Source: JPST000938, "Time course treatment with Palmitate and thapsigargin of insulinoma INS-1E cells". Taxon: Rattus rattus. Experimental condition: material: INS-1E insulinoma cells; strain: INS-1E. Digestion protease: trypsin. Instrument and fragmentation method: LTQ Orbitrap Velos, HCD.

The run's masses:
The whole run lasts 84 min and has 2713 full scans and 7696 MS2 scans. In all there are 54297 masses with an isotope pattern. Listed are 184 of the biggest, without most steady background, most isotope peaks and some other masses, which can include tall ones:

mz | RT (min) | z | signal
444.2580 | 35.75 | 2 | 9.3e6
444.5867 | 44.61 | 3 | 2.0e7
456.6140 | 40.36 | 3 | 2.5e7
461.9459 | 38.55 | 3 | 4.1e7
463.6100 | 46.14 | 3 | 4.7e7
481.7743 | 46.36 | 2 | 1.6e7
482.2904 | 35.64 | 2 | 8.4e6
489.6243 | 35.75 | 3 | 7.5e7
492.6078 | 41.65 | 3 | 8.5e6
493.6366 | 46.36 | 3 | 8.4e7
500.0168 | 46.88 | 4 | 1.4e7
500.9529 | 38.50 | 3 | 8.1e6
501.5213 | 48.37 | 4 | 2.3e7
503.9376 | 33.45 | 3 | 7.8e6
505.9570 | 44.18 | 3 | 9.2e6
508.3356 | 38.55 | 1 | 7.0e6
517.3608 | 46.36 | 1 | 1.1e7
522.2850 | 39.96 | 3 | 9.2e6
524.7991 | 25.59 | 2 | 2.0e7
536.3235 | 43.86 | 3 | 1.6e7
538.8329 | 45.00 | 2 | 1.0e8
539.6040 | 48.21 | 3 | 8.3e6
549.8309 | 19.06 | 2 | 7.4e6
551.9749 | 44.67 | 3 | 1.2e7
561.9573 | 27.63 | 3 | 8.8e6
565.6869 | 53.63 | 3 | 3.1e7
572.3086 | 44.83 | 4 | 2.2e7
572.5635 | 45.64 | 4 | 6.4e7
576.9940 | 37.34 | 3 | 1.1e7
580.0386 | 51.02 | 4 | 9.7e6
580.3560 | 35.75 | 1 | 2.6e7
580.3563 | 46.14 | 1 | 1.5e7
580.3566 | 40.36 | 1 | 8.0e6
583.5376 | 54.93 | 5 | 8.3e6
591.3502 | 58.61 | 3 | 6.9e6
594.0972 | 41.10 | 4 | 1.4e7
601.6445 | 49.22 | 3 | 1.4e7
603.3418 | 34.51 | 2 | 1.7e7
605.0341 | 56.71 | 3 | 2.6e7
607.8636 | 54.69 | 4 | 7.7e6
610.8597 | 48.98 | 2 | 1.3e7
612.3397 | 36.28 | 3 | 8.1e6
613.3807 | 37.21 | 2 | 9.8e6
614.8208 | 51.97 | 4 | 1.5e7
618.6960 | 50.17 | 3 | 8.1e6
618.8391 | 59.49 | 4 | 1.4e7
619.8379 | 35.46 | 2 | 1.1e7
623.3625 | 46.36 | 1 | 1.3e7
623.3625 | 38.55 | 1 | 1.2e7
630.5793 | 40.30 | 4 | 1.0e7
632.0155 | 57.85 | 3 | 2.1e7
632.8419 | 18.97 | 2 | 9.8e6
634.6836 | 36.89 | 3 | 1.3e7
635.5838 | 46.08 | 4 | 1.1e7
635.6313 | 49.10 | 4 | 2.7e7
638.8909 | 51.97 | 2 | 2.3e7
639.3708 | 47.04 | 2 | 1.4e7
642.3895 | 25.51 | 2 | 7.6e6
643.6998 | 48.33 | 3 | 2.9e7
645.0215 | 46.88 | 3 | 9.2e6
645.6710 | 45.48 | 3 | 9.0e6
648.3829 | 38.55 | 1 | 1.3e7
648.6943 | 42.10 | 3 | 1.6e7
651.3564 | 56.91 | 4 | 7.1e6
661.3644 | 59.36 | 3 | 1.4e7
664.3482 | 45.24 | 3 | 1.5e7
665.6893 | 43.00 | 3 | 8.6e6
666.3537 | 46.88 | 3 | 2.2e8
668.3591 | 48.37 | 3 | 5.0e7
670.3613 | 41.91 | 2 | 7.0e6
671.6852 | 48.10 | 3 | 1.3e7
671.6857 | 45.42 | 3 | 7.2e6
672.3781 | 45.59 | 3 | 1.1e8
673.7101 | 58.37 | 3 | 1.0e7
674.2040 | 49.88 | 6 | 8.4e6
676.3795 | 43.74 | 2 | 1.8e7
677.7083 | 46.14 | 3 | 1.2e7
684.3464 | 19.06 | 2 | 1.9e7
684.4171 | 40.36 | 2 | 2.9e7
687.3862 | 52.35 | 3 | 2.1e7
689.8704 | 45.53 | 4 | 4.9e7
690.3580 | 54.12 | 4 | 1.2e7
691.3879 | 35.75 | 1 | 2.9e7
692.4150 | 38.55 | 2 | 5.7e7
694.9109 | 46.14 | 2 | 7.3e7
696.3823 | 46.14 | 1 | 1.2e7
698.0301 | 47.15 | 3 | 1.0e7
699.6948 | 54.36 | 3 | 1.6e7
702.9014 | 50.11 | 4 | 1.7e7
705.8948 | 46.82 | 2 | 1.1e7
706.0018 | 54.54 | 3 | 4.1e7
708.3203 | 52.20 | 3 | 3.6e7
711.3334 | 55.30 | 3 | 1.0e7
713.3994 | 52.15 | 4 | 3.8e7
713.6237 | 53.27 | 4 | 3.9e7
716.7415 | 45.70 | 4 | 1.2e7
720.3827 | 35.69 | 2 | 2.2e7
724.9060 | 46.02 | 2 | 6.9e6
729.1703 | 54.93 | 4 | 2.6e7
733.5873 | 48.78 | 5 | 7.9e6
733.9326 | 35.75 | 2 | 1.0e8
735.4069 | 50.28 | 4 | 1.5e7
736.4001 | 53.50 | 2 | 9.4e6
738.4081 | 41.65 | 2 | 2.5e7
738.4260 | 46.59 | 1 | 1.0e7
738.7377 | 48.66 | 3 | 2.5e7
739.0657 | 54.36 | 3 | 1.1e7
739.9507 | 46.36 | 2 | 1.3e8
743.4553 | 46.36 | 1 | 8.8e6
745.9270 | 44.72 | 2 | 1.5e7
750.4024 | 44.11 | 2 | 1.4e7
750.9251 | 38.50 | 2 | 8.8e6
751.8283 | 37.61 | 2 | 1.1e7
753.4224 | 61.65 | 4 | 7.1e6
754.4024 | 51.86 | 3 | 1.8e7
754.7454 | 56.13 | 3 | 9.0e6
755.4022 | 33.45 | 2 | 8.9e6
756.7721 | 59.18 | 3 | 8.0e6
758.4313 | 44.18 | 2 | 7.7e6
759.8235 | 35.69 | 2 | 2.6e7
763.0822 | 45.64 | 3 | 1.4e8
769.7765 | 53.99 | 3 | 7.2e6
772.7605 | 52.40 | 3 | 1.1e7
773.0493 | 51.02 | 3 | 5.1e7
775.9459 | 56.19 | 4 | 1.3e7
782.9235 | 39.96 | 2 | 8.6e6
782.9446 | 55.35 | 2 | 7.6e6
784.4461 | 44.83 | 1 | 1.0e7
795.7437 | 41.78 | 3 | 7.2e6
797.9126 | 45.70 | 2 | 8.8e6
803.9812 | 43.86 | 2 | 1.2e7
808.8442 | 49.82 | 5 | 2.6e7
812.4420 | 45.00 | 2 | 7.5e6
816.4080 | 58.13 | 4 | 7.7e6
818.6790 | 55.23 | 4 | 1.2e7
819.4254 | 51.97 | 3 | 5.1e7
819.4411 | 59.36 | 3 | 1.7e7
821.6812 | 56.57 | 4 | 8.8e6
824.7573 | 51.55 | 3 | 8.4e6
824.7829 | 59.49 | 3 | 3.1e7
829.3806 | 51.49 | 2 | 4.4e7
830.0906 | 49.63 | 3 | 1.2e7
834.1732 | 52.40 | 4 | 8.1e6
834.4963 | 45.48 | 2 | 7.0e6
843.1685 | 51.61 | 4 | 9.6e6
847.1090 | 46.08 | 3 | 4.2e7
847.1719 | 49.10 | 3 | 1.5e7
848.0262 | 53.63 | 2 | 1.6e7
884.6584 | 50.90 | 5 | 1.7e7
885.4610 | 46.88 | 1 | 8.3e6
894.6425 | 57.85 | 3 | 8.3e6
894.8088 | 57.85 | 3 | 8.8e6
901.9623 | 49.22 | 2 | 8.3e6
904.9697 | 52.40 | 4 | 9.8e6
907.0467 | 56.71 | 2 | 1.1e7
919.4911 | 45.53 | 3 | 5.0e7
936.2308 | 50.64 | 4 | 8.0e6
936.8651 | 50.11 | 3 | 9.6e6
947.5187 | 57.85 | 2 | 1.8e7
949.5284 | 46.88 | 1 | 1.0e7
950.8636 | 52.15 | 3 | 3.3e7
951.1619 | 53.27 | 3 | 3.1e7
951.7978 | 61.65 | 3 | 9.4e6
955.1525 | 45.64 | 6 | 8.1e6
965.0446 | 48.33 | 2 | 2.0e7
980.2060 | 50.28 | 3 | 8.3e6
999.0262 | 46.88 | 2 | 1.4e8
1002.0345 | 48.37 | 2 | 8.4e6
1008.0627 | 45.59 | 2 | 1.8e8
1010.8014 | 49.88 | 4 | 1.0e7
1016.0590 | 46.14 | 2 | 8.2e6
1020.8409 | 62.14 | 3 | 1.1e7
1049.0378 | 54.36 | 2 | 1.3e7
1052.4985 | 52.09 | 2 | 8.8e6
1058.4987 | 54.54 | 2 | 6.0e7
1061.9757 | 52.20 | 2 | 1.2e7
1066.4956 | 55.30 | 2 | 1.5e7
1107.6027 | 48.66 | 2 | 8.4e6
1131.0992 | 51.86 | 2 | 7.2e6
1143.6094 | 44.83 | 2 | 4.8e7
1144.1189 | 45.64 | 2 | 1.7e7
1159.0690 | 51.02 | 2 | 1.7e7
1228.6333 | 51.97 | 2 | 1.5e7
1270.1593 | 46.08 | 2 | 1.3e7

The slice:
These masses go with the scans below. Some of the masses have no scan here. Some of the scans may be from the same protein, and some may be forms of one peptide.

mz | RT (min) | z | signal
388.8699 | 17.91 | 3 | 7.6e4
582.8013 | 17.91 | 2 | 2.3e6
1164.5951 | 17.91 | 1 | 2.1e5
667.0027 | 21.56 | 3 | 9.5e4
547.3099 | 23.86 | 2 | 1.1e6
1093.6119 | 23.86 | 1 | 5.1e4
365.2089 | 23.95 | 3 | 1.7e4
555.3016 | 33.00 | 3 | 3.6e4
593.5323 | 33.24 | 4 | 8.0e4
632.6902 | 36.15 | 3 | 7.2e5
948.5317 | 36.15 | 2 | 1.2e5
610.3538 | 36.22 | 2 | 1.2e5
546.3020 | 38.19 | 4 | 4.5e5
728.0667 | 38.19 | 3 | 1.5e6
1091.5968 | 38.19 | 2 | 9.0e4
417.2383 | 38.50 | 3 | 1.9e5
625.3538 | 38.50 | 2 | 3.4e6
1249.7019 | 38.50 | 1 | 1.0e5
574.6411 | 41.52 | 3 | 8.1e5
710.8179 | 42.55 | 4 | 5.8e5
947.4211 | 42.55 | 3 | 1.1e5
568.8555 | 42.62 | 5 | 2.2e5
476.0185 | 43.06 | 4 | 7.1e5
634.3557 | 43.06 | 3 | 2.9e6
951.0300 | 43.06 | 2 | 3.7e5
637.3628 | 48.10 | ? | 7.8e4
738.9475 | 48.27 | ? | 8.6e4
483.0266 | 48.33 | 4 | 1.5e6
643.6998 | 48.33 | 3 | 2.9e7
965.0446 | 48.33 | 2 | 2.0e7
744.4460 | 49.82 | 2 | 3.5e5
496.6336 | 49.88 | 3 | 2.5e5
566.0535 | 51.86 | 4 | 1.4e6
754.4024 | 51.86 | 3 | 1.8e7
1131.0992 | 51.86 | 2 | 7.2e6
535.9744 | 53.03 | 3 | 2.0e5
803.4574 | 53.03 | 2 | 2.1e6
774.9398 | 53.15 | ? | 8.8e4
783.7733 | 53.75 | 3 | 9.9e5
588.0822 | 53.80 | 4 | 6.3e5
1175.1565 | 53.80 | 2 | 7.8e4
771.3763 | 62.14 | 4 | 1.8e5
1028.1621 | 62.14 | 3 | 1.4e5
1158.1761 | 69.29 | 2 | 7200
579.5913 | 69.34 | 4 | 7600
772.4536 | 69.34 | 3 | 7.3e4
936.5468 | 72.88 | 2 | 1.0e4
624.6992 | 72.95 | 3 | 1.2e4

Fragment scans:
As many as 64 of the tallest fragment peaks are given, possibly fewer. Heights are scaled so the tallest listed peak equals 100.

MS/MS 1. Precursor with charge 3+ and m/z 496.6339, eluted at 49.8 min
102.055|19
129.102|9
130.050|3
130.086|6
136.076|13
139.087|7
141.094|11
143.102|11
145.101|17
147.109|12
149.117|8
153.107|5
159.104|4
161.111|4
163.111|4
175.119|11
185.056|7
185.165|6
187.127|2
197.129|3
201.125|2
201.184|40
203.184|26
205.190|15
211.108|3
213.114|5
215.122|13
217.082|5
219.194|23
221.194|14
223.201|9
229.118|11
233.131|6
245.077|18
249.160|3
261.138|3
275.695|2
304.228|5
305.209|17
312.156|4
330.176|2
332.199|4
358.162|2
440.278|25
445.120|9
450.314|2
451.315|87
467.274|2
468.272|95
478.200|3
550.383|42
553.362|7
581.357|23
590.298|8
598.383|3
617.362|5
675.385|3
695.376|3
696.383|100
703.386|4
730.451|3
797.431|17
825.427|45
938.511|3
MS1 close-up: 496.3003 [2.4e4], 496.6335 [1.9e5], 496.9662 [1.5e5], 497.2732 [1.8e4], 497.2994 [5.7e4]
Proposed peptides:
1) (+304.21)-YLDEIVK(+304.21), probability 99%
Protein: Nucleoprotein TPR (Tpr, F1MA98, Rattus norvegicus)
Explained peaks: 102.055 = imm(E), 136.076 = imm(Y), 201.125 = LD-CO internal, 217.082 = DE-CO internal, 229.118 = LD internal, 245.077 = DE internal, 275.695 = y2^2, 305.209 = tag ion, 358.162 = LDE internal, 440.278 = a1, 451.315 = y1, 468.272 = b1, 550.383 = y2, 553.362 = a2, 581.357 = b2, 696.383 = b3, 797.431 = a4, 825.427 = b4, 938.511 = b5

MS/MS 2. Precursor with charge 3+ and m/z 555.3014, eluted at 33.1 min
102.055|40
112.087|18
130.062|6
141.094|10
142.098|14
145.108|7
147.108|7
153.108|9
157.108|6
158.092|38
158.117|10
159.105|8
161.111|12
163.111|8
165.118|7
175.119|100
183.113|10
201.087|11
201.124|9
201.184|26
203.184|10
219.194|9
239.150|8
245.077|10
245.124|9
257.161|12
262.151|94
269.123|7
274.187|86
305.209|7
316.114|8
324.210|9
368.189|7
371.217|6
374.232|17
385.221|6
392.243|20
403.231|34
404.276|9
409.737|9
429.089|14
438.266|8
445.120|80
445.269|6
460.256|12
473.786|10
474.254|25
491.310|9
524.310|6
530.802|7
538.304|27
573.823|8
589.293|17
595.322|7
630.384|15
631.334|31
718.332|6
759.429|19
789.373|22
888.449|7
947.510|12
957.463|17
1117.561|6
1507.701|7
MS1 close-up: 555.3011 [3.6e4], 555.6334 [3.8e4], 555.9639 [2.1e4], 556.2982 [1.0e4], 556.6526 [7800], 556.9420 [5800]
Proposed peptides:
1) (+304.21)-SVREVAEADEVR, probability 99%
Protein: Plectin (Plec, P30427, Rattus norvegicus)
Explained peaks: 102.055 = imm(E), 112.087 = imm(R-NH3), 157.108 = y1-H2O, 158.092 = y1-NH3, 175.119 = y1, 201.087 = AE internal, 245.077 = DE internal, 257.161 = y2-NH3, 274.187 = y2, 305.209 = tag ion, 316.114 = EAD internal, 324.210 = b3^2, 385.221 = y3-H2O, 392.243 = b1, 403.231 = y3, 438.266 = b5^2, 473.786 = b6^2, 491.310 = b2, 538.304 = b7^2, 573.823 = b8^2, 589.293 = y5, 630.384 = b3-NH3, 631.334 = b9^2, 718.332 = y6, 759.429 = b4-NH3, 789.373 = y7, 888.449 = y8

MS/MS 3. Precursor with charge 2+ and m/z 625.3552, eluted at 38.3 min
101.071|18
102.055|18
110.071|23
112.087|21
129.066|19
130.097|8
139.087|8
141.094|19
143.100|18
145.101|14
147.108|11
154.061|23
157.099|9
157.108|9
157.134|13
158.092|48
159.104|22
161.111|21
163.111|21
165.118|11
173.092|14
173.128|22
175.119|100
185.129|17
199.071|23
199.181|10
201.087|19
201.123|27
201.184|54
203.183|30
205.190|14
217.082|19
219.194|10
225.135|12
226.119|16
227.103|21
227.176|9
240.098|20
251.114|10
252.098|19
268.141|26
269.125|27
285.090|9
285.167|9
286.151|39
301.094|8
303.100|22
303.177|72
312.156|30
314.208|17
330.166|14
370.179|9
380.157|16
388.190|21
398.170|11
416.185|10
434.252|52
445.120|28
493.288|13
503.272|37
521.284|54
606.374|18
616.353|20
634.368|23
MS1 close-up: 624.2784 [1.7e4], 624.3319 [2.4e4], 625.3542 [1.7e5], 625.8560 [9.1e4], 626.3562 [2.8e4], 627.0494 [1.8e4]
Proposed peptides:
1) (+304.21)-ESLLAEQR, probability 99%
Protein: Nucleoprotein TPR (Tpr, F1MA98, Rattus norvegicus)
Explained peaks: 101.071 = imm(Q), 102.055 = imm(E), 112.087 = imm(R-NH3), 157.108 = y1-H2O, 158.092 = y1-NH3, 175.119 = y1, 285.167 = y2-H2O, 286.151 = y2-NH3, 303.177 = y2, 314.208 = SLL internal, 434.252 = b1, 493.288 = a2, 503.272 = y4, 521.284 = b2, 606.374 = a3, 616.353 = y5, 634.368 = b3

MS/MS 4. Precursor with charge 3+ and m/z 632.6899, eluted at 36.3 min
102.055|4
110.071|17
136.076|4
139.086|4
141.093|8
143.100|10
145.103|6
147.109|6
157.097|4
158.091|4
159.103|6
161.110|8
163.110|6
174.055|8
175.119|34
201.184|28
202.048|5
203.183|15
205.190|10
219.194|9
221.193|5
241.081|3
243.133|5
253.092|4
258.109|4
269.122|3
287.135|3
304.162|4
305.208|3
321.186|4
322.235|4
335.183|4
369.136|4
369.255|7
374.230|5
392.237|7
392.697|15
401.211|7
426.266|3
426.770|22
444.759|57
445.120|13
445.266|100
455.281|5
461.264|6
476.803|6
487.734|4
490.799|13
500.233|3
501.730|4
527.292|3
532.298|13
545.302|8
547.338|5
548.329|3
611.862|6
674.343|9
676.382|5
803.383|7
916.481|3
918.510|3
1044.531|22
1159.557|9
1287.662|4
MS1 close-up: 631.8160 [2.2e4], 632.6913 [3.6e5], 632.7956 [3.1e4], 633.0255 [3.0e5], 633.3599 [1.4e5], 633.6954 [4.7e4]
Proposed peptides:
1) (+304.21)-K(+304.21)DGALEEQIER, probability 99%
Protein: Nuclear cap-binding protein subunit 1 (Ncbp1, Q56A27, Rattus norvegicus)
Explained peaks: 102.055 = imm(E), 158.091 = y1-NH3, 175.119 = y1, 287.135 = y2-NH3, 304.162 = y2, 305.208 = tag ion, 369.255 = b1^2, 426.770 = b2^2, 455.281 = b3^2, 490.799 = b4^2, 500.233 = LEEQ internal, 527.292 = y4-H2O, 545.302 = y4, 547.338 = b5^2, 611.862 = b6^2, 674.343 = y5, 676.382 = b7^2, 803.383 = y6, 916.481 = y7, 1044.531 = y9, 1159.557 = y10

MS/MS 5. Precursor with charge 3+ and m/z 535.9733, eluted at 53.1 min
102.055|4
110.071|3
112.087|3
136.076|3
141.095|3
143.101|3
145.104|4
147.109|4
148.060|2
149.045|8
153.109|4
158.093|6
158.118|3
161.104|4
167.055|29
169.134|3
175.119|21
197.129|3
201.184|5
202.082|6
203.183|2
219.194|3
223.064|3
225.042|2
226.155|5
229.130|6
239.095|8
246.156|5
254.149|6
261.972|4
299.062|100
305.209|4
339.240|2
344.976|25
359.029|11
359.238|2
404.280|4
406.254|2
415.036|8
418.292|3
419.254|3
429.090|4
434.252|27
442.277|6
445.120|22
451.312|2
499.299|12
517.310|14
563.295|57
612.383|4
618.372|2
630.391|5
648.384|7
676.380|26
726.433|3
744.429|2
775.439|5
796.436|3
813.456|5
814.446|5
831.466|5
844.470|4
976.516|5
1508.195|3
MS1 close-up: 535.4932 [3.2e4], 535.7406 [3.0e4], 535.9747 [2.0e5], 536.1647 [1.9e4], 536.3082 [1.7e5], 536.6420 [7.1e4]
Proposed peptides:
1) (+304.21)-EELVSNLGTIAR, probability 99%
Protein: Heat shock protein 75 kDa, mitochondrial (Trap1, Q5XHZ0, Rattus norvegicus)
Explained peaks: 102.055 = imm(E), 112.087 = imm(R-NH3), 158.093 = y1-NH3, 175.119 = y1, 202.082 = SN internal, 229.130 = y2-NH3, 246.156 = y2, 305.209 = tag ion, 359.238 = y3, 406.254 = a1, 434.252 = b1, 442.277 = y4-H2O, 499.299 = y5-H2O, 517.310 = y5, 563.295 = b2, 612.383 = y6-H2O, 630.391 = y6, 648.384 = a3, 676.380 = b3, 726.433 = y7-H2O, 744.429 = y7, 775.439 = b4, 813.456 = y8-H2O, 814.446 = y8-NH3, 831.466 = y8, 844.470 = b5-H2O, 976.516 = b6

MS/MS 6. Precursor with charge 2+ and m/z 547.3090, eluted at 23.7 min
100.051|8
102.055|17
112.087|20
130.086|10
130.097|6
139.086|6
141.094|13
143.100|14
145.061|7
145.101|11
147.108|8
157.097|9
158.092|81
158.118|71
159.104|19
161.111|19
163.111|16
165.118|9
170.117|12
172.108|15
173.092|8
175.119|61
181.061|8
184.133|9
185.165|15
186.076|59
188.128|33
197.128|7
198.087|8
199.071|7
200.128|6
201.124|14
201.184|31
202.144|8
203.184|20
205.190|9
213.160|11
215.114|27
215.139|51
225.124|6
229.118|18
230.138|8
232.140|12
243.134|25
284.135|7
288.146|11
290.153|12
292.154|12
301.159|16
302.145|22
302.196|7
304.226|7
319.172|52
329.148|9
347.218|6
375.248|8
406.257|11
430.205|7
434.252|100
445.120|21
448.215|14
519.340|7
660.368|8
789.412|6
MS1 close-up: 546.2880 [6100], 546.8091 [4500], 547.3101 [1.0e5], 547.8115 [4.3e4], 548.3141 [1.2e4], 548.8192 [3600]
Proposed peptides:
1) (+304.21)-EIVESGR, probability 99%
Protein: Huntingtin-interacting protein 1-related protein (Hip1r, Q99PW9, Rattus norvegicus)
Explained peaks: 102.055 = imm(E), 112.087 = imm(R-NH3), 158.092 = y1-NH3, 175.119 = y1, 215.114 = y2-NH3, 232.140 = y2, 301.159 = y3-H2O, 302.145 = y3-NH3, 319.172 = y3, 406.257 = a1, 430.205 = y4-H2O, 434.252 = b1, 448.215 = y4, 519.340 = a2, 660.368 = y6

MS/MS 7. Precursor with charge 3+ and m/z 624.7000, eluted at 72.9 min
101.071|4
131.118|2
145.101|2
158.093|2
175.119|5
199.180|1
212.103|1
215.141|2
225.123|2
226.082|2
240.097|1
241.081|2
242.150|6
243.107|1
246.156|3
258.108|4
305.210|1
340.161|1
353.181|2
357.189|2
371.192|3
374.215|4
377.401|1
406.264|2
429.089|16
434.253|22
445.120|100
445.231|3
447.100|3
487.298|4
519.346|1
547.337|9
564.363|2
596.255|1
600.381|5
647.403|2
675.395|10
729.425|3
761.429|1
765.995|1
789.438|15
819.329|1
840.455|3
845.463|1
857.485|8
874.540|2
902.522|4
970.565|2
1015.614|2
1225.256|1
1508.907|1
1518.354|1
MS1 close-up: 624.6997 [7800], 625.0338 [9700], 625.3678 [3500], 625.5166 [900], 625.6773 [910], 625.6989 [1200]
Proposed peptides:
1) (+304.21)-ELQNLIQELLQAR, probability 99%
Protein: Calbindin (Calb1, P07171, Rattus norvegicus)
Explained peaks: 101.071 = imm(Q), 158.093 = y1-NH3, 175.119 = y1, 246.156 = y2, 305.210 = tag ion, 353.181 = IQE-H2O internal, 357.189 = y3-NH3, 371.192 = IQE internal, 374.215 = y3, 406.264 = a1, 434.253 = b1, 487.298 = y4, 519.346 = a2, 547.337 = b2, 600.381 = y5, 647.403 = a3, 675.395 = b3, 729.425 = y6, 789.438 = b4, 840.455 = y7-NH3, 857.485 = y7, 874.540 = a5, 902.522 = b5, 970.565 = y8, 1015.614 = b6

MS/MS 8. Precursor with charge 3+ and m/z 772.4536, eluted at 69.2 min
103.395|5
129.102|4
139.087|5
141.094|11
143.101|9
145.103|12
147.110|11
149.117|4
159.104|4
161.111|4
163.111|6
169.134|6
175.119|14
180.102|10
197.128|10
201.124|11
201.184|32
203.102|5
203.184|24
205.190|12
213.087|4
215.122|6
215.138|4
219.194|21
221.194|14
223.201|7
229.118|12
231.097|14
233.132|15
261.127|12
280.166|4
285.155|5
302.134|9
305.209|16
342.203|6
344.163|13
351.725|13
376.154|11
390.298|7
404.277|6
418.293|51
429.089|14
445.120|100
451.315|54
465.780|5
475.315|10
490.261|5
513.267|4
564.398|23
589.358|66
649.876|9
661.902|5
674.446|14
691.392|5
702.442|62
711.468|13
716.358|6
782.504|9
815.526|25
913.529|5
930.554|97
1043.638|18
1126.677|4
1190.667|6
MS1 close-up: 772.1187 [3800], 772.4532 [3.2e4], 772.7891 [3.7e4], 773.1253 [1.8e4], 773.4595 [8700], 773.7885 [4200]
Proposed peptides:
1) (+304.21)-IGNLIDIM(+15.99)ITEAFLK(+304.21), probability 99%
Protein: Deoxynucleoside triphosphate triphosphohydrolase SAMHD1 (Samhd1, D3Z898, Rattus norvegicus)
Explained peaks: 197.128 = IT-H2O internal, 201.124 = ID-CO internal, 203.102 = TE-CO internal, 213.087 = TE-H2O internal, 215.138 = IT internal, 229.118 = ID internal, 231.097 = TE internal, 233.132 = IM(+15.99)-CO internal, 261.127 = IM(+15.99) internal, 285.155 = GNL internal, 302.134 = TEA internal, 305.209 = tag ion, 342.203 = LID internal, 376.154 = DIM(+15.99) internal, 390.298 = a1, 418.293 = b1, 451.315 = y1, 475.315 = b2, 564.398 = y2, 589.358 = b3, 674.446 = a4, 702.442 = b4, 711.468 = y3, 782.504 = y4, 815.526 = b5, 913.529 = b6-NH3, 930.554 = b6, 1043.638 = b7, 1126.677 = b8-CH4SO, 1190.667 = b8

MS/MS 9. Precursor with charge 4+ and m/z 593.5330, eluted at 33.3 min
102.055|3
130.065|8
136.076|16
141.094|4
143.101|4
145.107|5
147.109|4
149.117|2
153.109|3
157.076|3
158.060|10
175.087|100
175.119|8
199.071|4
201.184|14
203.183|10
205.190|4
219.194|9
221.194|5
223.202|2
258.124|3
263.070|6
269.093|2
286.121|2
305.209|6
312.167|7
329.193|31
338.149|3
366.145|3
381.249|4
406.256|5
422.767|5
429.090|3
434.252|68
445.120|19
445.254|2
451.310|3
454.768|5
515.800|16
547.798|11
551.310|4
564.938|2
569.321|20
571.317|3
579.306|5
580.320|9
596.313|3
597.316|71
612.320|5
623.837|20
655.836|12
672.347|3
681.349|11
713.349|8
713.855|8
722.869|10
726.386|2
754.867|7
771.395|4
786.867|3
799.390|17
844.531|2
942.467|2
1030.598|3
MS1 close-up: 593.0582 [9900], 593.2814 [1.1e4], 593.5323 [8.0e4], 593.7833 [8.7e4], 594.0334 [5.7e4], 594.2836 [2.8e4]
Proposed peptides:
1) (+304.21)-EYW(+31.99)MDSEGEM(+15.99)K(+304.21)PGR, probability 60%
2) (+304.21)-EYWM(+31.99)DSEGEM(+15.99)K(+304.21)PGR, probability 30%
Too few site-determining ions to place the modification firmly.
Protein: Activated RNA polymerase II transcriptional coactivator p15 (Sub1, Q63396, Rattus norvegicus)
Explained peaks under the best match: 102.055 = imm(E), 136.076 = imm(Y), 175.119 = y1, 305.209 = tag ion, 312.167 = y3-NH3, 329.193 = y3, 381.249 = y4^2, 406.256 = a1, 422.767 = y5-CH4SO^2, 434.252 = b1, 454.768 = y5^2, 515.800 = y7-CH4SO^2, 547.798 = y7^2, 569.321 = a2, 579.306 = b2-H2O, 580.320 = y8-CH4SO^2, 597.316 = b2, 612.320 = y8^2, 623.837 = y9-CH4SO^2, 655.836 = y9^2, 681.349 = y10-CH4SO^2, 713.349 = y10^2, 713.855 = y10^2 isotope, 844.531 = y5-CH4SO, 1030.598 = y7-CH4SO

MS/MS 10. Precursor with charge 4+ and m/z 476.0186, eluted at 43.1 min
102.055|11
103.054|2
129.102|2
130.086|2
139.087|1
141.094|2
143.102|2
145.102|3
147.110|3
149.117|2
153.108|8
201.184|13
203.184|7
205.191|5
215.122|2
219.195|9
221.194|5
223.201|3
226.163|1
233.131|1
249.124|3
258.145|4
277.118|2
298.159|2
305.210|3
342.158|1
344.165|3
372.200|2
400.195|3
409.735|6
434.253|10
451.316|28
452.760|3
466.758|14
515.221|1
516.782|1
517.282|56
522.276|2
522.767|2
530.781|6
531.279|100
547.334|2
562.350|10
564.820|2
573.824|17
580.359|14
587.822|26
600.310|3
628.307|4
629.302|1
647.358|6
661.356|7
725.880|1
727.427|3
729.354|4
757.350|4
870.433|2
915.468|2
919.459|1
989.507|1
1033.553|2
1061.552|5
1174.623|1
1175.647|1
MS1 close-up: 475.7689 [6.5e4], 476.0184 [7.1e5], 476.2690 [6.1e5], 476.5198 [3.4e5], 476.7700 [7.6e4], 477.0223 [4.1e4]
Proposed peptides:
1) (+304.21)-ELDRNELFEK(+304.21), probability 99%
Protein: Dynamin-like GTPase OPA1, mitochondrial (Opa1, Q2TA68, Rattus norvegicus)
Explained peaks: 102.055 = imm(E), 226.163 = y1^2, 249.124 = FE-CO internal, 277.118 = FE internal, 305.210 = tag ion, 400.195 = RNE internal, 409.735 = b4^2, 434.253 = b1, 451.316 = y1, 466.758 = b5^2, 515.221 = DRNE internal, 522.276 = b6-H2O^2, 522.767 = b6-NH3^2, 531.279 = b6^2, 547.334 = b2, 562.350 = y2-H2O, 580.359 = y2, 587.822 = b7^2, 661.356 = b8^2, 725.880 = b9^2, 727.427 = y3, 1033.553 = a6, 1061.552 = b6, 1174.623 = b7

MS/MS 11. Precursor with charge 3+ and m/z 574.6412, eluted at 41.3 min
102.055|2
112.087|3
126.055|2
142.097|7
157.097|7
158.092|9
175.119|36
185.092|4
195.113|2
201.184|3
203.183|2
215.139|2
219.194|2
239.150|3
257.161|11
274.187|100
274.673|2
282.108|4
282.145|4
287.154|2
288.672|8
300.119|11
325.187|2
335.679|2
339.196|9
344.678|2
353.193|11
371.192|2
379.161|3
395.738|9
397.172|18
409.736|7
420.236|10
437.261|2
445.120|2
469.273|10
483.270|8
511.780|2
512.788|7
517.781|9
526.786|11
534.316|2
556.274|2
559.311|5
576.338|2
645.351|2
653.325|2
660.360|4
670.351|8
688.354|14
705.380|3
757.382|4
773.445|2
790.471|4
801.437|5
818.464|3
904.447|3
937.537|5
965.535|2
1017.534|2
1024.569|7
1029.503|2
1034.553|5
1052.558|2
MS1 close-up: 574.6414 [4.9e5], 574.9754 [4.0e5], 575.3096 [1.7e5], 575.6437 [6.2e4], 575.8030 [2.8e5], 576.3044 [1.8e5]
Proposed peptides:
1) (+304.21)-DRELFSPPSDVR, probability 99%
Protein: tRNA (guanine(37)-N1)-methyltransferase (Trmt5, A6HC55, Rattus norvegicus)
Explained peaks: 102.055 = imm(E), 112.087 = imm(R-NH3), 157.097 = SP-CO internal, 158.092 = y1-NH3, 175.119 = y1, 185.092 = SP internal, 195.113 = y3^2, 257.161 = y2-NH3, 274.187 = y2, 282.108 = PSD-H2O internal, 282.145 = SPP internal, 287.154 = y5^2, 288.672 = b2^2, 300.119 = PSD internal, 335.679 = y6^2, 344.678 = b3-NH3^2, 353.193 = b3^2, 397.172 = PPSD internal, 409.736 = b4^2, 420.236 = b1, 483.270 = b5^2, 517.781 = b6-H2O^2, 526.786 = b6^2, 556.274 = y5-NH3, 559.311 = b2-NH3, 576.338 = b2, 653.325 = y6-NH3, 670.351 = y6, 688.354 = b3-NH3, 705.380 = b3, 757.382 = y7, 790.471 = a4, 801.437 = b4-NH3, 818.464 = b4, 904.447 = y8, 937.537 = a5, 965.535 = b5, 1017.534 = y9, 1024.569 = a6, 1034.553 = b6-H2O, 1052.558 = b6

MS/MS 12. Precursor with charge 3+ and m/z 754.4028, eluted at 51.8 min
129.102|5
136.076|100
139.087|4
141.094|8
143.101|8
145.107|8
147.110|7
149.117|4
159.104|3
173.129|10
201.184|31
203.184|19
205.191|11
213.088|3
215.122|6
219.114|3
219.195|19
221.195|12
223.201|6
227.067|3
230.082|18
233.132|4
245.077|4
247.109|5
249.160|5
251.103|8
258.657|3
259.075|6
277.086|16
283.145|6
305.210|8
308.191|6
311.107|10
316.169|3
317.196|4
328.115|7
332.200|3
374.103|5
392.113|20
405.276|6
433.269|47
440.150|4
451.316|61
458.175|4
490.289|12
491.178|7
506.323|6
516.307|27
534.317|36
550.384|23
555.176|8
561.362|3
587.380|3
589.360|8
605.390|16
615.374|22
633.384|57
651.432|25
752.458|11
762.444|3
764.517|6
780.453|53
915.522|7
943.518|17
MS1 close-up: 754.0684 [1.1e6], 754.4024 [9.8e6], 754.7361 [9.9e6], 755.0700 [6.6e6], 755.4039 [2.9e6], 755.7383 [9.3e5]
Proposed peptides:
1) (+304.21)-QTVFYM(+15.99)EDYLTVK(+304.21), probability 99%
Protein: Protein arginine N-methyltransferase 1 (Prmt1, Q63009, Rattus norvegicus)
Explained peaks: 136.076 = imm(Y), 227.067 = ED-H2O internal, 245.077 = ED internal, 259.075 = M(+15.99)E-H2O internal, 277.086 = M(+15.99)E internal, 305.210 = tag ion, 311.107 = YM(+15.99) internal, 374.103 = M(+15.99)ED-H2O internal, 392.113 = M(+15.99)ED internal, 405.276 = a1, 433.269 = b1, 440.150 = YM(+15.99)E internal, 451.316 = y1, 458.175 = FYM(+15.99) internal, 506.323 = a2, 516.307 = b2-H2O, 534.317 = b2, 550.384 = y2, 555.176 = YM(+15.99)ED internal, 605.390 = a3, 615.374 = b3-H2O, 633.384 = b3, 651.432 = y3, 752.458 = a4, 762.444 = b4-H2O, 764.517 = y4, 780.453 = b4, 915.522 = a5, 943.518 = b5

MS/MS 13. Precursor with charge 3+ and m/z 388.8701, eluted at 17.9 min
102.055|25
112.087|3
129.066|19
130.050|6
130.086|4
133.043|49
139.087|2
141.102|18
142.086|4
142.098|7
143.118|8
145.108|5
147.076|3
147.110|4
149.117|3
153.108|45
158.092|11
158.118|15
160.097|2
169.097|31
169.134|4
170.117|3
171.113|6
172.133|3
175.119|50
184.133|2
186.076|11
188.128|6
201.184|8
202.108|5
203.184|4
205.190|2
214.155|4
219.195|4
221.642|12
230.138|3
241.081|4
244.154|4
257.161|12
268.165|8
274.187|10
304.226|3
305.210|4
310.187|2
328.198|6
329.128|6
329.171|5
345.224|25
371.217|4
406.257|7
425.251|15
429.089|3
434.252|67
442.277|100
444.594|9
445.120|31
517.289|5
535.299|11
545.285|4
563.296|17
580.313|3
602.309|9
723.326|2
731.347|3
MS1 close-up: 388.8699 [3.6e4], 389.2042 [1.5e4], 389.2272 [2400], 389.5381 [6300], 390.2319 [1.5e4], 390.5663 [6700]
Proposed peptides:
1) (+304.21)-EEC(+57.02)PAVR, probability 99%
Protein: Protein disulfide-isomerase (P4hb, P04785, Rattus norvegicus)
Explained peaks: 102.055 = imm(E), 112.087 = imm(R-NH3), 133.043 = imm(C(cam)), 141.102 = PA-CO internal, 143.118 = AV-CO internal, 158.092 = y1-NH3, 169.097 = PA internal, 171.113 = AV internal, 175.119 = y1, 221.642 = y4^2, 257.161 = y2-NH3, 268.165 = PAV internal, 274.187 = y2, 305.210 = tag ion, 328.198 = y3-NH3, 329.128 = C(+57.02)PA internal, 345.224 = y3, 406.257 = a1, 425.251 = y4-NH3, 434.252 = b1, 442.277 = y4, 535.299 = a2, 545.285 = b2-H2O, 563.296 = b2, 602.309 = y5, 723.326 = b3, 731.347 = y6

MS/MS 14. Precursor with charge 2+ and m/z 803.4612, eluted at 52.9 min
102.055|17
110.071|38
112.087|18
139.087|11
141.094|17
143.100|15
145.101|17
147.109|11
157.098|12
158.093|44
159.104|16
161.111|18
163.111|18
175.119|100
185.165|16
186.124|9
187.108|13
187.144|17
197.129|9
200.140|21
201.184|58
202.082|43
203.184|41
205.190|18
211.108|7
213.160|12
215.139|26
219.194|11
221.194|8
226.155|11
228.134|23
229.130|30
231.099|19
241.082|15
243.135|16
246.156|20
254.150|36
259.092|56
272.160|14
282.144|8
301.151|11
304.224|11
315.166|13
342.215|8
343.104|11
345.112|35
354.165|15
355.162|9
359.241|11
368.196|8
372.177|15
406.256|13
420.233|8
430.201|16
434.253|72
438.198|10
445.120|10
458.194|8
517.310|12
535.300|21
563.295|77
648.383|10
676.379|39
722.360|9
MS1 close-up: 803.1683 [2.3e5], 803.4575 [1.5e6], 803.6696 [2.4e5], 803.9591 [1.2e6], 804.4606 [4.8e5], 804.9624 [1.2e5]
Same neutral mass as scan 5, at another charge and at about the same time. Recurring here: that scan's b1, b2, b3, y1, y2, y3 and y5.
Proposed peptides:
1) (+304.21)-EELVSNLGTIAR, probability 99%
Protein: Heat shock protein 75 kDa, mitochondrial (Trap1, Q5XHZ0, Rattus norvegicus)
Explained peaks: 102.055 = imm(E), 112.087 = imm(R-NH3), 158.093 = y1-NH3, 175.119 = y1, 229.130 = y2-NH3, 246.156 = y2, 254.150 = LGT-H2O internal, 272.160 = LGT internal, 301.151 = VSN internal, 315.166 = SNL internal, 342.215 = y3-NH3, 359.241 = y3, 406.256 = a1, 434.253 = b1, 517.310 = y5, 535.300 = a2, 563.295 = b2, 648.383 = a3, 676.379 = b3

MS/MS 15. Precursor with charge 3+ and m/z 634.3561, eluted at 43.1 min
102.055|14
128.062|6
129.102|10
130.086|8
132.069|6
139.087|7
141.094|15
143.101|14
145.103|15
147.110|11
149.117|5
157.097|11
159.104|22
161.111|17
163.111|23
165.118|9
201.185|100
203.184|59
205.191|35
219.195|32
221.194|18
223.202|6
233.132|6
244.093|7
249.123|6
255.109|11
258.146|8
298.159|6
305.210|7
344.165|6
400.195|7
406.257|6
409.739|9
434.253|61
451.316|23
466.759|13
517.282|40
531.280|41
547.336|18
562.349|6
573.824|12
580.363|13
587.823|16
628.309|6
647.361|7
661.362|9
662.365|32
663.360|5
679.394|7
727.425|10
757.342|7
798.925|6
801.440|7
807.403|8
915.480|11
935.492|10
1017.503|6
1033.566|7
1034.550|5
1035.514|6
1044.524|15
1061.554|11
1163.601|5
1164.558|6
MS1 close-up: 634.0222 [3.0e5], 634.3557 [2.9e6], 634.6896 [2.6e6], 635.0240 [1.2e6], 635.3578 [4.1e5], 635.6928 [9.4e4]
Same neutral mass as scan 10, in a different charge state and at about the same time. Recurring here: that scan's b5^2, b6, b6^2, b7^2, b8^2, y1, y2 and y3.
Proposed peptides:
1) (+304.21)-ELDRNELFEK(+304.21), probability 99%
Protein: Dynamin-like GTPase OPA1, mitochondrial (Opa1, Q2TA68, Rattus norvegicus)
Explained peaks: 102.055 = imm(E), 305.210 = tag ion, 400.195 = RNE internal, 406.257 = a1, 409.739 = b4^2, 434.253 = b1, 451.316 = y1, 466.759 = b5^2, 531.280 = b6^2, 547.336 = b2, 562.349 = y2-H2O, 580.363 = y2, 587.823 = b7^2, 661.362 = b8^2, 662.365 = b3, 663.360 = b3 isotope, 727.425 = y3, 801.440 = b4-NH3, 915.480 = b5-NH3, 1033.566 = a6, 1044.524 = b6-NH3, 1061.554 = b6

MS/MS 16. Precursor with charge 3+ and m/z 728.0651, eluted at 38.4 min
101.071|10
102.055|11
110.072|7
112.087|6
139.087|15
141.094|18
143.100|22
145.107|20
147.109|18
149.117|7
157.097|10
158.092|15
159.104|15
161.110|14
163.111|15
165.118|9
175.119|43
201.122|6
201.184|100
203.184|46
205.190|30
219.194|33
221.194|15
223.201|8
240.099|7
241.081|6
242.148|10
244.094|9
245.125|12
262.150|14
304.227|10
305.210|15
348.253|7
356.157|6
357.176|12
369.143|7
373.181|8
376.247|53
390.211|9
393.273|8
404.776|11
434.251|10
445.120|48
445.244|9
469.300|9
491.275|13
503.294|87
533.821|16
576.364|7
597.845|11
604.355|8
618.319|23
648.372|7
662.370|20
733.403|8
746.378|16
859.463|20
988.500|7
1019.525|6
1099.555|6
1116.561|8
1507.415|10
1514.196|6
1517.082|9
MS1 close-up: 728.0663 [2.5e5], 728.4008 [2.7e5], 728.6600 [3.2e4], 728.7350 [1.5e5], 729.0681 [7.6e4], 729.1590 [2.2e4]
Proposed peptides:
1) (+304.21)-AK(+304.21)EEQELQDIQSR, probability 99%
Protein: RCG49687, isoform CRA_e (rCG_49687, A6K2I5, Rattus norvegicus)
Explained peaks: 101.071 = imm(Q), 102.055 = imm(E), 112.087 = imm(R-NH3), 158.092 = y1-NH3, 175.119 = y1, 245.125 = y2-NH3, 262.150 = y2, 305.210 = tag ion, 348.253 = a1, 357.176 = LQD internal, 373.181 = y3-NH3, 376.247 = b1, 390.211 = y3, 404.776 = b2^2, 469.300 = b3^2, 503.294 = y4, 533.821 = b4^2, 597.845 = b5^2, 618.319 = y5, 662.370 = b6^2, 746.378 = y6, 859.463 = y7, 988.500 = y8, 1116.561 = y9

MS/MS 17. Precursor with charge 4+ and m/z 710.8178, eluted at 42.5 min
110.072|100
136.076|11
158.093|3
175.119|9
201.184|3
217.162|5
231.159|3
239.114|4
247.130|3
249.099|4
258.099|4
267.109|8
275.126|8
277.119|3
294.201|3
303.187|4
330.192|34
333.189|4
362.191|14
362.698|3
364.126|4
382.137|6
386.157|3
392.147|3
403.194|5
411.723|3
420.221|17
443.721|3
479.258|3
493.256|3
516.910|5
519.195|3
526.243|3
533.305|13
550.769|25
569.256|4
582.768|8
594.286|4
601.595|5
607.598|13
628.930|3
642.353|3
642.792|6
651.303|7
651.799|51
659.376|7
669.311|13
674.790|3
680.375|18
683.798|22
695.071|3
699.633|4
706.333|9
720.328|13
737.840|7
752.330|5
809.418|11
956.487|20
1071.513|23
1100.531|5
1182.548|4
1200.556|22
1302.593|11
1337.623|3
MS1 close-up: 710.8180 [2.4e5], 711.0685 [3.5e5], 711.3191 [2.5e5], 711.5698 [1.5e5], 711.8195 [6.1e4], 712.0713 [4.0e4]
Proposed peptides:
1) (+304.21)-RM(+15.99)DYYDSDHHEDFEFISGTR, probability 99%
Protein: Bifunctional 3'-phosphoadenosine 5'-phosphosulfate synthase 1 (Papss1, A0A0G2K0L0, Rattus norvegicus)
Explained peaks: 110.072 = imm(H), 136.076 = imm(Y), 158.093 = y1-NH3, 175.119 = y1, 231.159 = b1^2, 239.114 = HE-CO internal, 247.130 = HH-CO internal, 249.099 = HE-H2O internal, 267.109 = HE internal, 275.126 = HH internal, 277.119 = FE internal, 333.189 = y3, 362.191 = b3^2, 362.698 = b3^2 isotope, 364.126 = HED-H2O internal, 382.137 = HED internal, 392.147 = EDF internal, 403.194 = y4-NH3, 420.221 = y4, 443.721 = b4^2, 519.195 = DHHE internal, 533.305 = y5, 582.768 = b6^2, 628.930 = b12^3, 659.376 = b3-CH4SO, 669.311 = y11^2, 674.790 = b8-H2O^2, 680.375 = y6, 683.798 = b8^2, 737.840 = y12^2, 752.330 = b9^2, 809.418 = y7, 956.487 = y8, 1071.513 = y9, 1100.531 = b6-CH4SO, 1182.548 = y10-H2O, 1200.556 = y10, 1302.593 = b8-CH4SO, 1337.623 = y11

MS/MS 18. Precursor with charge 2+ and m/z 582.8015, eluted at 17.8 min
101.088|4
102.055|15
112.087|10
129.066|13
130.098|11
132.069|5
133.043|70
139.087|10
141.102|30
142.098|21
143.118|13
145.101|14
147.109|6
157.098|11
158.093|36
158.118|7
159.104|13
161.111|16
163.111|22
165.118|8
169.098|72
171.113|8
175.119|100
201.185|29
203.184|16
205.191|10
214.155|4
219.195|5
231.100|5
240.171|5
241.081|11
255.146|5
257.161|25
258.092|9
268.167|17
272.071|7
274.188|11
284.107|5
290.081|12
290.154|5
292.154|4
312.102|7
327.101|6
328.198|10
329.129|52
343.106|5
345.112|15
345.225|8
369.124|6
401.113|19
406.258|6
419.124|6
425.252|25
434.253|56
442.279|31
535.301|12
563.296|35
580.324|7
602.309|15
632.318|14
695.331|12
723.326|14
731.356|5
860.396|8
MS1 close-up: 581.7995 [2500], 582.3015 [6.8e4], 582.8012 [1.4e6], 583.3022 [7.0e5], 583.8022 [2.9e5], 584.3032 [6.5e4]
The same neutral mass as scan 13, at another charge and at about the same time. Shared peaks include that scan's b2, b3, y1, y2, y3, y4, y5 and y6.
Proposed peptides:
1) (+304.21)-EEC(+57.02)PAVR, probability 99%
Protein: Protein disulfide-isomerase (P4hb, P04785, Rattus norvegicus)
Explained peaks: 102.055 = imm(E), 112.087 = imm(R-NH3), 133.043 = imm(C(cam)), 158.093 = y1-NH3, 175.119 = y1, 257.161 = y2-NH3, 268.167 = PAV internal, 274.188 = y2, 328.198 = y3-NH3, 329.129 = C(+57.02)PA internal, 345.225 = y3, 406.258 = a1, 425.252 = y4-NH3, 434.253 = b1, 442.279 = y4, 535.301 = a2, 563.296 = b2, 602.309 = y5, 695.331 = a3, 723.326 = b3, 731.356 = y6

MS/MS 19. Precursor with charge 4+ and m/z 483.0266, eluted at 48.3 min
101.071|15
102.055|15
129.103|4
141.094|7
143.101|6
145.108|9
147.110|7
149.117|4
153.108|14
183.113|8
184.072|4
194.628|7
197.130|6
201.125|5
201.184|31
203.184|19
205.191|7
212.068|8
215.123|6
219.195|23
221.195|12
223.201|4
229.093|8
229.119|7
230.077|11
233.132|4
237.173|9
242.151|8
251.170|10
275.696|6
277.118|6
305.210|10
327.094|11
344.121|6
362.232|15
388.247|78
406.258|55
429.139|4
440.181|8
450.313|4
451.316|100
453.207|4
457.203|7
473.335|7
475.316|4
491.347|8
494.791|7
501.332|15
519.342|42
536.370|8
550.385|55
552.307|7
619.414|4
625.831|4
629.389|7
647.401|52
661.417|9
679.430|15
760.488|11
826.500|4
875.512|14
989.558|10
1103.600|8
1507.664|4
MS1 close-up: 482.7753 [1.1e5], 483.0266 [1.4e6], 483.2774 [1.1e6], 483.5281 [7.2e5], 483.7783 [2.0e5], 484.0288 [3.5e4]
Proposed peptides:
1) (+304.21)-TLQLDNNFEVK(+304.21), probability 99%
Protein: Pre-mRNA-processing factor 19 (Prpf19, Q9JMJ4, Rattus norvegicus)
Explained peaks: 101.071 = imm(Q), 102.055 = imm(E), 201.125 = LD-CO internal, 229.093 = NN internal, 229.119 = LD internal, 230.077 = DN internal, 242.151 = LQ internal, 275.696 = y2^2, 277.118 = FE internal, 305.210 = tag ion, 344.121 = DNN internal, 406.258 = b1, 451.316 = y1, 457.203 = LDNN internal, 491.347 = a2, 501.332 = b2-H2O, 519.342 = b2, 550.385 = y2, 619.414 = a3, 629.389 = b3-H2O, 647.401 = b3, 661.417 = y3-H2O, 679.430 = y3, 760.488 = b4, 826.500 = y4, 875.512 = b5, 989.558 = b6, 1103.600 = b7

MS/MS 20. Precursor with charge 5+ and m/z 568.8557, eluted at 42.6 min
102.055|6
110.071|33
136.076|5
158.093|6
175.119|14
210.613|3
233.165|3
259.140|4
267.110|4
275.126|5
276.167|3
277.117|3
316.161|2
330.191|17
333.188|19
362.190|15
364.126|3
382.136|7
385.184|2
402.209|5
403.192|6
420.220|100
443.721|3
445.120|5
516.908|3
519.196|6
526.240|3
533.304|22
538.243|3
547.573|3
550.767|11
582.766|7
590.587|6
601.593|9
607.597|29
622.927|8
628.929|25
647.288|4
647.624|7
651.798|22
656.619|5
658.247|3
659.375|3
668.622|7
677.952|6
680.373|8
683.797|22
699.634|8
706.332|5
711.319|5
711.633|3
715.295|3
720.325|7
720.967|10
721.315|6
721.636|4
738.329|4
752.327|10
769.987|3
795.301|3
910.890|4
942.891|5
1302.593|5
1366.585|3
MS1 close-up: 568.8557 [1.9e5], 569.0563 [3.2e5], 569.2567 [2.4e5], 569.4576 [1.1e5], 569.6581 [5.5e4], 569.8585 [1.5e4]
The same neutral mass as scan 17, in a different charge state and at about the same time. The peaks in common include that scan's b8^2, b9^2, b12^3, y1, y3, y4, y5 and y6.
Proposed peptides:
1) (+304.21)-RM(+15.99)DYYDSDHHEDFEFISGTR, probability 99%
Protein: Bifunctional 3'-phosphoadenosine 5'-phosphosulfate synthase 1 (Papss1, A0A0G2K0L0, Rattus norvegicus)
Explained peaks: 102.055 = imm(E), 110.071 = imm(H), 136.076 = imm(Y), 158.093 = y1-NH3, 175.119 = y1, 210.613 = y4^2, 259.140 = y2-NH3, 267.110 = HE internal, 275.126 = HH internal, 276.167 = y2, 277.117 = FE internal, 316.161 = y3-NH3, 333.188 = y3, 362.190 = b3^2, 364.126 = HED-H2O internal, 382.136 = HED internal, 402.209 = y4-H2O, 403.192 = y4-NH3, 420.220 = y4, 443.721 = b4^2, 519.196 = DHHE internal, 533.304 = y5, 547.573 = b10^3, 582.766 = b6^2, 590.587 = b11^3, 628.929 = b12^3, 659.375 = b3-CH4SO, 677.952 = b13^3, 680.373 = y6, 683.797 = b8^2, 720.967 = b14^3, 752.327 = b9^2, 769.987 = b15^3, 942.891 = b12^2, 1302.593 = b8-CH4SO, 1366.585 = b8

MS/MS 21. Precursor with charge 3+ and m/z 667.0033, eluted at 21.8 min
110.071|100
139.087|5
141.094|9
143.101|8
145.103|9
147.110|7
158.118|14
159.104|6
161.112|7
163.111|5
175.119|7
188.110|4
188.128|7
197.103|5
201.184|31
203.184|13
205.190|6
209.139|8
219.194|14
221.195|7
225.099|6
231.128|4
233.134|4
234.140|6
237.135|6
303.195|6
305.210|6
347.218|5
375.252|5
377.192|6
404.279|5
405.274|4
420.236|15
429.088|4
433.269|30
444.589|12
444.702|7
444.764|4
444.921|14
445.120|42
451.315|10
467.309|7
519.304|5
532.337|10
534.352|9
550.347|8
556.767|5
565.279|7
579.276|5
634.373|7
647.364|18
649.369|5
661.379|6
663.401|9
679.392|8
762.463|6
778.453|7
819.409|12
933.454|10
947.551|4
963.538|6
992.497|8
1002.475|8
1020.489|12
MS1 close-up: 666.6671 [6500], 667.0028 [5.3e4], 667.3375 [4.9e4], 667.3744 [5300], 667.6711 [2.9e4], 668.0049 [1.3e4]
Proposed peptides: no peptide assigned

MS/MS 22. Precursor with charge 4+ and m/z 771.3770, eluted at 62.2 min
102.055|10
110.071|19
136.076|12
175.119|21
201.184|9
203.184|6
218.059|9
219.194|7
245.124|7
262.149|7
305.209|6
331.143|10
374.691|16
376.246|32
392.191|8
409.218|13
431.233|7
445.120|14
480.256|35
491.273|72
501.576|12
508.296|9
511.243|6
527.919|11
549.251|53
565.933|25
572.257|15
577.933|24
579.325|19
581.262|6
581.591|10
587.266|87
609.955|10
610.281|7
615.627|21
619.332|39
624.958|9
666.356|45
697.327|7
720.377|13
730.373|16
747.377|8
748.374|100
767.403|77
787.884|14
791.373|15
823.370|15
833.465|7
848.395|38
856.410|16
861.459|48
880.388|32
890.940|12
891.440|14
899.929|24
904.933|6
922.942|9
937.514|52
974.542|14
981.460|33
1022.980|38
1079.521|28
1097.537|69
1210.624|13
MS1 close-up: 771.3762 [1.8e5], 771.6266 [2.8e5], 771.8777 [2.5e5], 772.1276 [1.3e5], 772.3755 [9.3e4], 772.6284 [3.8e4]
Proposed peptides:
1) (+304.21)-ADQELLM(+15.99)YSHDNIIC(+57.02)GITSVAFSR plus a sodium ion in place of a proton (+21.982 Da), site not determined, probability 90%
Protein: Guanine nucleotide-binding protein G(I)/G(S)/G(T) subunit beta-2 (Gnb2, P54313, Rattus norvegicus)
Explained peaks: 102.055 = imm(E), 110.071 = imm(H), 136.076 = imm(Y), 175.119 = y1, 218.059 = C(+57.02)G internal, 245.124 = y2-NH3, 262.149 = y2, 305.209 = tag ion, 331.143 = IC(+57.02)G internal, 376.246 = b1, 392.191 = y3-NH3, 409.218 = y3, 480.256 = y4, 491.273 = b2, 579.325 = y5, 619.332 = b3, 666.356 = y6, 720.377 = a4, 730.373 = b4-H2O, 748.374 = b4, 767.403 = y7, 787.884 = y14^2, 823.370 = b11^2, 833.465 = a5, 856.410 = y15^2, 861.459 = b5, 880.388 = b12^2, 899.929 = y16^2, 937.514 = y9, 974.542 = b6, 981.460 = y17^2, 1079.521 = y10-H2O, 1097.537 = y10, 1210.624 = y11

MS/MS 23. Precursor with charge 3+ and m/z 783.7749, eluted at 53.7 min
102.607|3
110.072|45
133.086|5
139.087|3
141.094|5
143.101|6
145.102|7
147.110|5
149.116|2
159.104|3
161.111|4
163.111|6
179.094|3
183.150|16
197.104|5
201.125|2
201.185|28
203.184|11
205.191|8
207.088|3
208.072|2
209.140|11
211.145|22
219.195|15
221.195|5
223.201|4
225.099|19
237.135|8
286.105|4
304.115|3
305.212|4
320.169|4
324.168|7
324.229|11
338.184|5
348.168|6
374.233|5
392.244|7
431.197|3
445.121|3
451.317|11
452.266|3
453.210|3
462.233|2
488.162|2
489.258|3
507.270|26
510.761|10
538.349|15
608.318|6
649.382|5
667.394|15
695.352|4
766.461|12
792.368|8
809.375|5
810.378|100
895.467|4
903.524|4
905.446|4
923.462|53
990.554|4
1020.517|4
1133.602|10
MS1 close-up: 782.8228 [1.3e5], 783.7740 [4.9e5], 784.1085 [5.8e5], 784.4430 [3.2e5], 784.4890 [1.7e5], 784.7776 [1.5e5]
Proposed peptides:
1) (+304.21)-SDTSDIPLLLSHVESK(+304.21), probability 99%
Protein: Family with sequence similarity 98, member B (Fam98b, D4AE02, Rattus norvegicus)
Explained peaks: 110.072 = imm(H), 183.150 = IP-CO internal, 197.104 = SH-CO internal, 201.125 = LS internal, 207.088 = SH-H2O internal, 209.140 = HV-CO internal, 211.145 = IP internal, 225.099 = SH internal, 237.135 = HV internal, 286.105 = DTS-H2O internal, 304.115 = DTS internal, 305.212 = tag ion, 320.169 = LSH-H2O internal, 324.168 = SHV internal, 324.229 = IPL internal, 338.184 = LSH internal, 392.244 = b1, 451.317 = y1, 452.266 = y5^2, 453.210 = SHVE internal, 489.258 = b2-H2O, 507.270 = b2, 538.349 = y2, 608.318 = b3, 649.382 = y3-H2O, 667.394 = y3, 695.352 = b4, 766.461 = y4, 792.368 = b5-H2O, 810.378 = b5, 895.467 = a6, 903.524 = y5, 905.446 = b6-H2O, 923.462 = b6, 990.554 = y6, 1020.517 = b7, 1133.602 = b8

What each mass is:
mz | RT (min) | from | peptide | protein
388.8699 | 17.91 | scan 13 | (+304.21)-EEC(+57.02)PAVR | P4hb
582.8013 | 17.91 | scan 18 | (+304.21)-EEC(+57.02)PAVR | P4hb
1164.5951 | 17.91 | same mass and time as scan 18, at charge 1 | (+304.21)-EEC(+57.02)PAVR | P4hb
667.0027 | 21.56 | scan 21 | no label | -
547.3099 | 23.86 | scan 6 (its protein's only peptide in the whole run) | (+304.21)-EIVESGR | Hip1r (rests on one peptide)
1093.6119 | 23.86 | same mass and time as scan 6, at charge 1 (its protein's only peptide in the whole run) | (+304.21)-EIVESGR | Hip1r (rests on one peptide)
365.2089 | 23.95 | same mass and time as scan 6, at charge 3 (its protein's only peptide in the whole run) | (+304.21)-EIVESGR | Hip1r (rests on one peptide)
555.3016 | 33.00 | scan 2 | (+304.21)-SVREVAEADEVR | Plec
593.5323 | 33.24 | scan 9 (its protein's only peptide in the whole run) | (+304.21)-EYW(+31.99)MDSEGEM(+15.99)K(+304.21)PGR (site uncertain) | Sub1 (rests on one peptide)
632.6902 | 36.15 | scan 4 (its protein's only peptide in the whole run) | (+304.21)-K(+304.21)DGALEEQIER | Ncbp1 (rests on one peptide)
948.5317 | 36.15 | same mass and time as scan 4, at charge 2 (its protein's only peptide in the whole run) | (+304.21)-K(+304.21)DGALEEQIER | Ncbp1 (rests on one peptide)
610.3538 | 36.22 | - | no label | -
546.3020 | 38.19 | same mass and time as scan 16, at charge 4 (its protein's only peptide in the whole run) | (+304.21)-AK(+304.21)EEQELQDIQSR | RCG49687, isoform CRA_e (A6K2I5) (rests on one peptide)
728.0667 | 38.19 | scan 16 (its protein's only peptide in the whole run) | (+304.21)-AK(+304.21)EEQELQDIQSR | RCG49687, isoform CRA_e (A6K2I5) (rests on one peptide)
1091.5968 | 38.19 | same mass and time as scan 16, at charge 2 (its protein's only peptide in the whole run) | (+304.21)-AK(+304.21)EEQELQDIQSR | RCG49687, isoform CRA_e (A6K2I5) (rests on one peptide)
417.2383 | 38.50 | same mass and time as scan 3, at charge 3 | (+304.21)-ESLLAEQR | Tpr
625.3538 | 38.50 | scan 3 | (+304.21)-ESLLAEQR | Tpr
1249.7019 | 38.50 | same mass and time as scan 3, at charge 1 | (+304.21)-ESLLAEQR | Tpr
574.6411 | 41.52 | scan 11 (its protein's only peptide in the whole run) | (+304.21)-DRELFSPPSDVR | Trmt5 (rests on one peptide)
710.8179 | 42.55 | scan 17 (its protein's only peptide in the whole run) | (+304.21)-RM(+15.99)DYYDSDHHEDFEFISGTR | Papss1 (rests on one peptide)
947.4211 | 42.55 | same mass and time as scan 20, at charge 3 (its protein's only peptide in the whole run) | (+304.21)-RM(+15.99)DYYDSDHHEDFEFISGTR | Papss1 (rests on one peptide)
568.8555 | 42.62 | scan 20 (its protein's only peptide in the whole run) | (+304.21)-RM(+15.99)DYYDSDHHEDFEFISGTR | Papss1 (rests on one peptide)
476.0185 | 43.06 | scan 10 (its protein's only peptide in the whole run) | (+304.21)-ELDRNELFEK(+304.21) | Opa1 (rests on one peptide)
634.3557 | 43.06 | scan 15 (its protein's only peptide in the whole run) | (+304.21)-ELDRNELFEK(+304.21) | Opa1 (rests on one peptide)
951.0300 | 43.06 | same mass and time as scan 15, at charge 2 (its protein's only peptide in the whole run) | (+304.21)-ELDRNELFEK(+304.21) | Opa1 (rests on one peptide)
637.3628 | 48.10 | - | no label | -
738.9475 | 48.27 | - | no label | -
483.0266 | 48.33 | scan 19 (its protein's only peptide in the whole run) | (+304.21)-TLQLDNNFEVK(+304.21) | Prpf19 (rests on one peptide)
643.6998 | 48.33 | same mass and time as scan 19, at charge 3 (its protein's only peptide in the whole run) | (+304.21)-TLQLDNNFEVK(+304.21) | Prpf19 (rests on one peptide)
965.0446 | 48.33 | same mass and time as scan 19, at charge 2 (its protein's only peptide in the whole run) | (+304.21)-TLQLDNNFEVK(+304.21) | Prpf19 (rests on one peptide)
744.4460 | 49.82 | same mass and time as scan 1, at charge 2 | (+304.21)-YLDEIVK(+304.21) | Tpr
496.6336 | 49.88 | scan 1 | (+304.21)-YLDEIVK(+304.21) | Tpr
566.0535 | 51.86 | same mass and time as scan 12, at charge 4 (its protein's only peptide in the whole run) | (+304.21)-QTVFYM(+15.99)EDYLTVK(+304.21) | Prmt1 (rests on one peptide)
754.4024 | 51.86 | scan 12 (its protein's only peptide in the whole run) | (+304.21)-QTVFYM(+15.99)EDYLTVK(+304.21) | Prmt1 (rests on one peptide)
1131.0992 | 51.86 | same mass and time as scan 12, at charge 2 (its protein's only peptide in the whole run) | (+304.21)-QTVFYM(+15.99)EDYLTVK(+304.21) | Prmt1 (rests on one peptide)
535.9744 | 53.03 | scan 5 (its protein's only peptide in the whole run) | (+304.21)-EELVSNLGTIAR | Trap1 (rests on one peptide)
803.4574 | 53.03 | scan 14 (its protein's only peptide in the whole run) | (+304.21)-EELVSNLGTIAR | Trap1 (rests on one peptide)
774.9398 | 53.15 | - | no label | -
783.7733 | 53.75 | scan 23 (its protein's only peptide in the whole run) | (+304.21)-SDTSDIPLLLSHVESK(+304.21) | Fam98b (rests on one peptide)
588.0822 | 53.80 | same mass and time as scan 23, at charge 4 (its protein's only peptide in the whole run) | (+304.21)-SDTSDIPLLLSHVESK(+304.21) | Fam98b (rests on one peptide)
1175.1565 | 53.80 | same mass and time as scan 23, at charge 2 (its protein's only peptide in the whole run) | (+304.21)-SDTSDIPLLLSHVESK(+304.21) | Fam98b (rests on one peptide)
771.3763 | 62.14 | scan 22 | (+304.21)-ADQELLM(+15.99)YSHDNIIC(+57.02)GITSVAFSR with a sodium ion in place of a proton (+21.982 Da); the site is not settled | Gnb2
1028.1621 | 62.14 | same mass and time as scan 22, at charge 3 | (+304.21)-ADQELLM(+15.99)YSHDNIIC(+57.02)GITSVAFSR plus a sodium ion in place of a proton (+21.982 Da), site not determined | Gnb2
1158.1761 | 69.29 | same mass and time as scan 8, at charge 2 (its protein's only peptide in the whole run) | (+304.21)-IGNLIDIM(+15.99)ITEAFLK(+304.21) | Samhd1 (rests on one peptide)
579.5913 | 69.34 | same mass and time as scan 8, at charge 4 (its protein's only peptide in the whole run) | (+304.21)-IGNLIDIM(+15.99)ITEAFLK(+304.21) | Samhd1 (rests on one peptide)
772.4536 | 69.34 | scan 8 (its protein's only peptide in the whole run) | (+304.21)-IGNLIDIM(+15.99)ITEAFLK(+304.21) | Samhd1 (rests on one peptide)
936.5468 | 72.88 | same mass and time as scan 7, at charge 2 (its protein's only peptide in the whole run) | (+304.21)-ELQNLIQELLQAR | Calb1 (rests on one peptide)
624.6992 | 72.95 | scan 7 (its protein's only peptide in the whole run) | (+304.21)-ELQNLIQELLQAR | Calb1 (rests on one peptide)

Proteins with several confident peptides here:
- Scans 1 and 3: 2 peptides of Nucleoprotein TPR (Tpr, F1MA98, Rattus norvegicus). These scans cover residues 422-428 and 803-810 of its 2360 residues.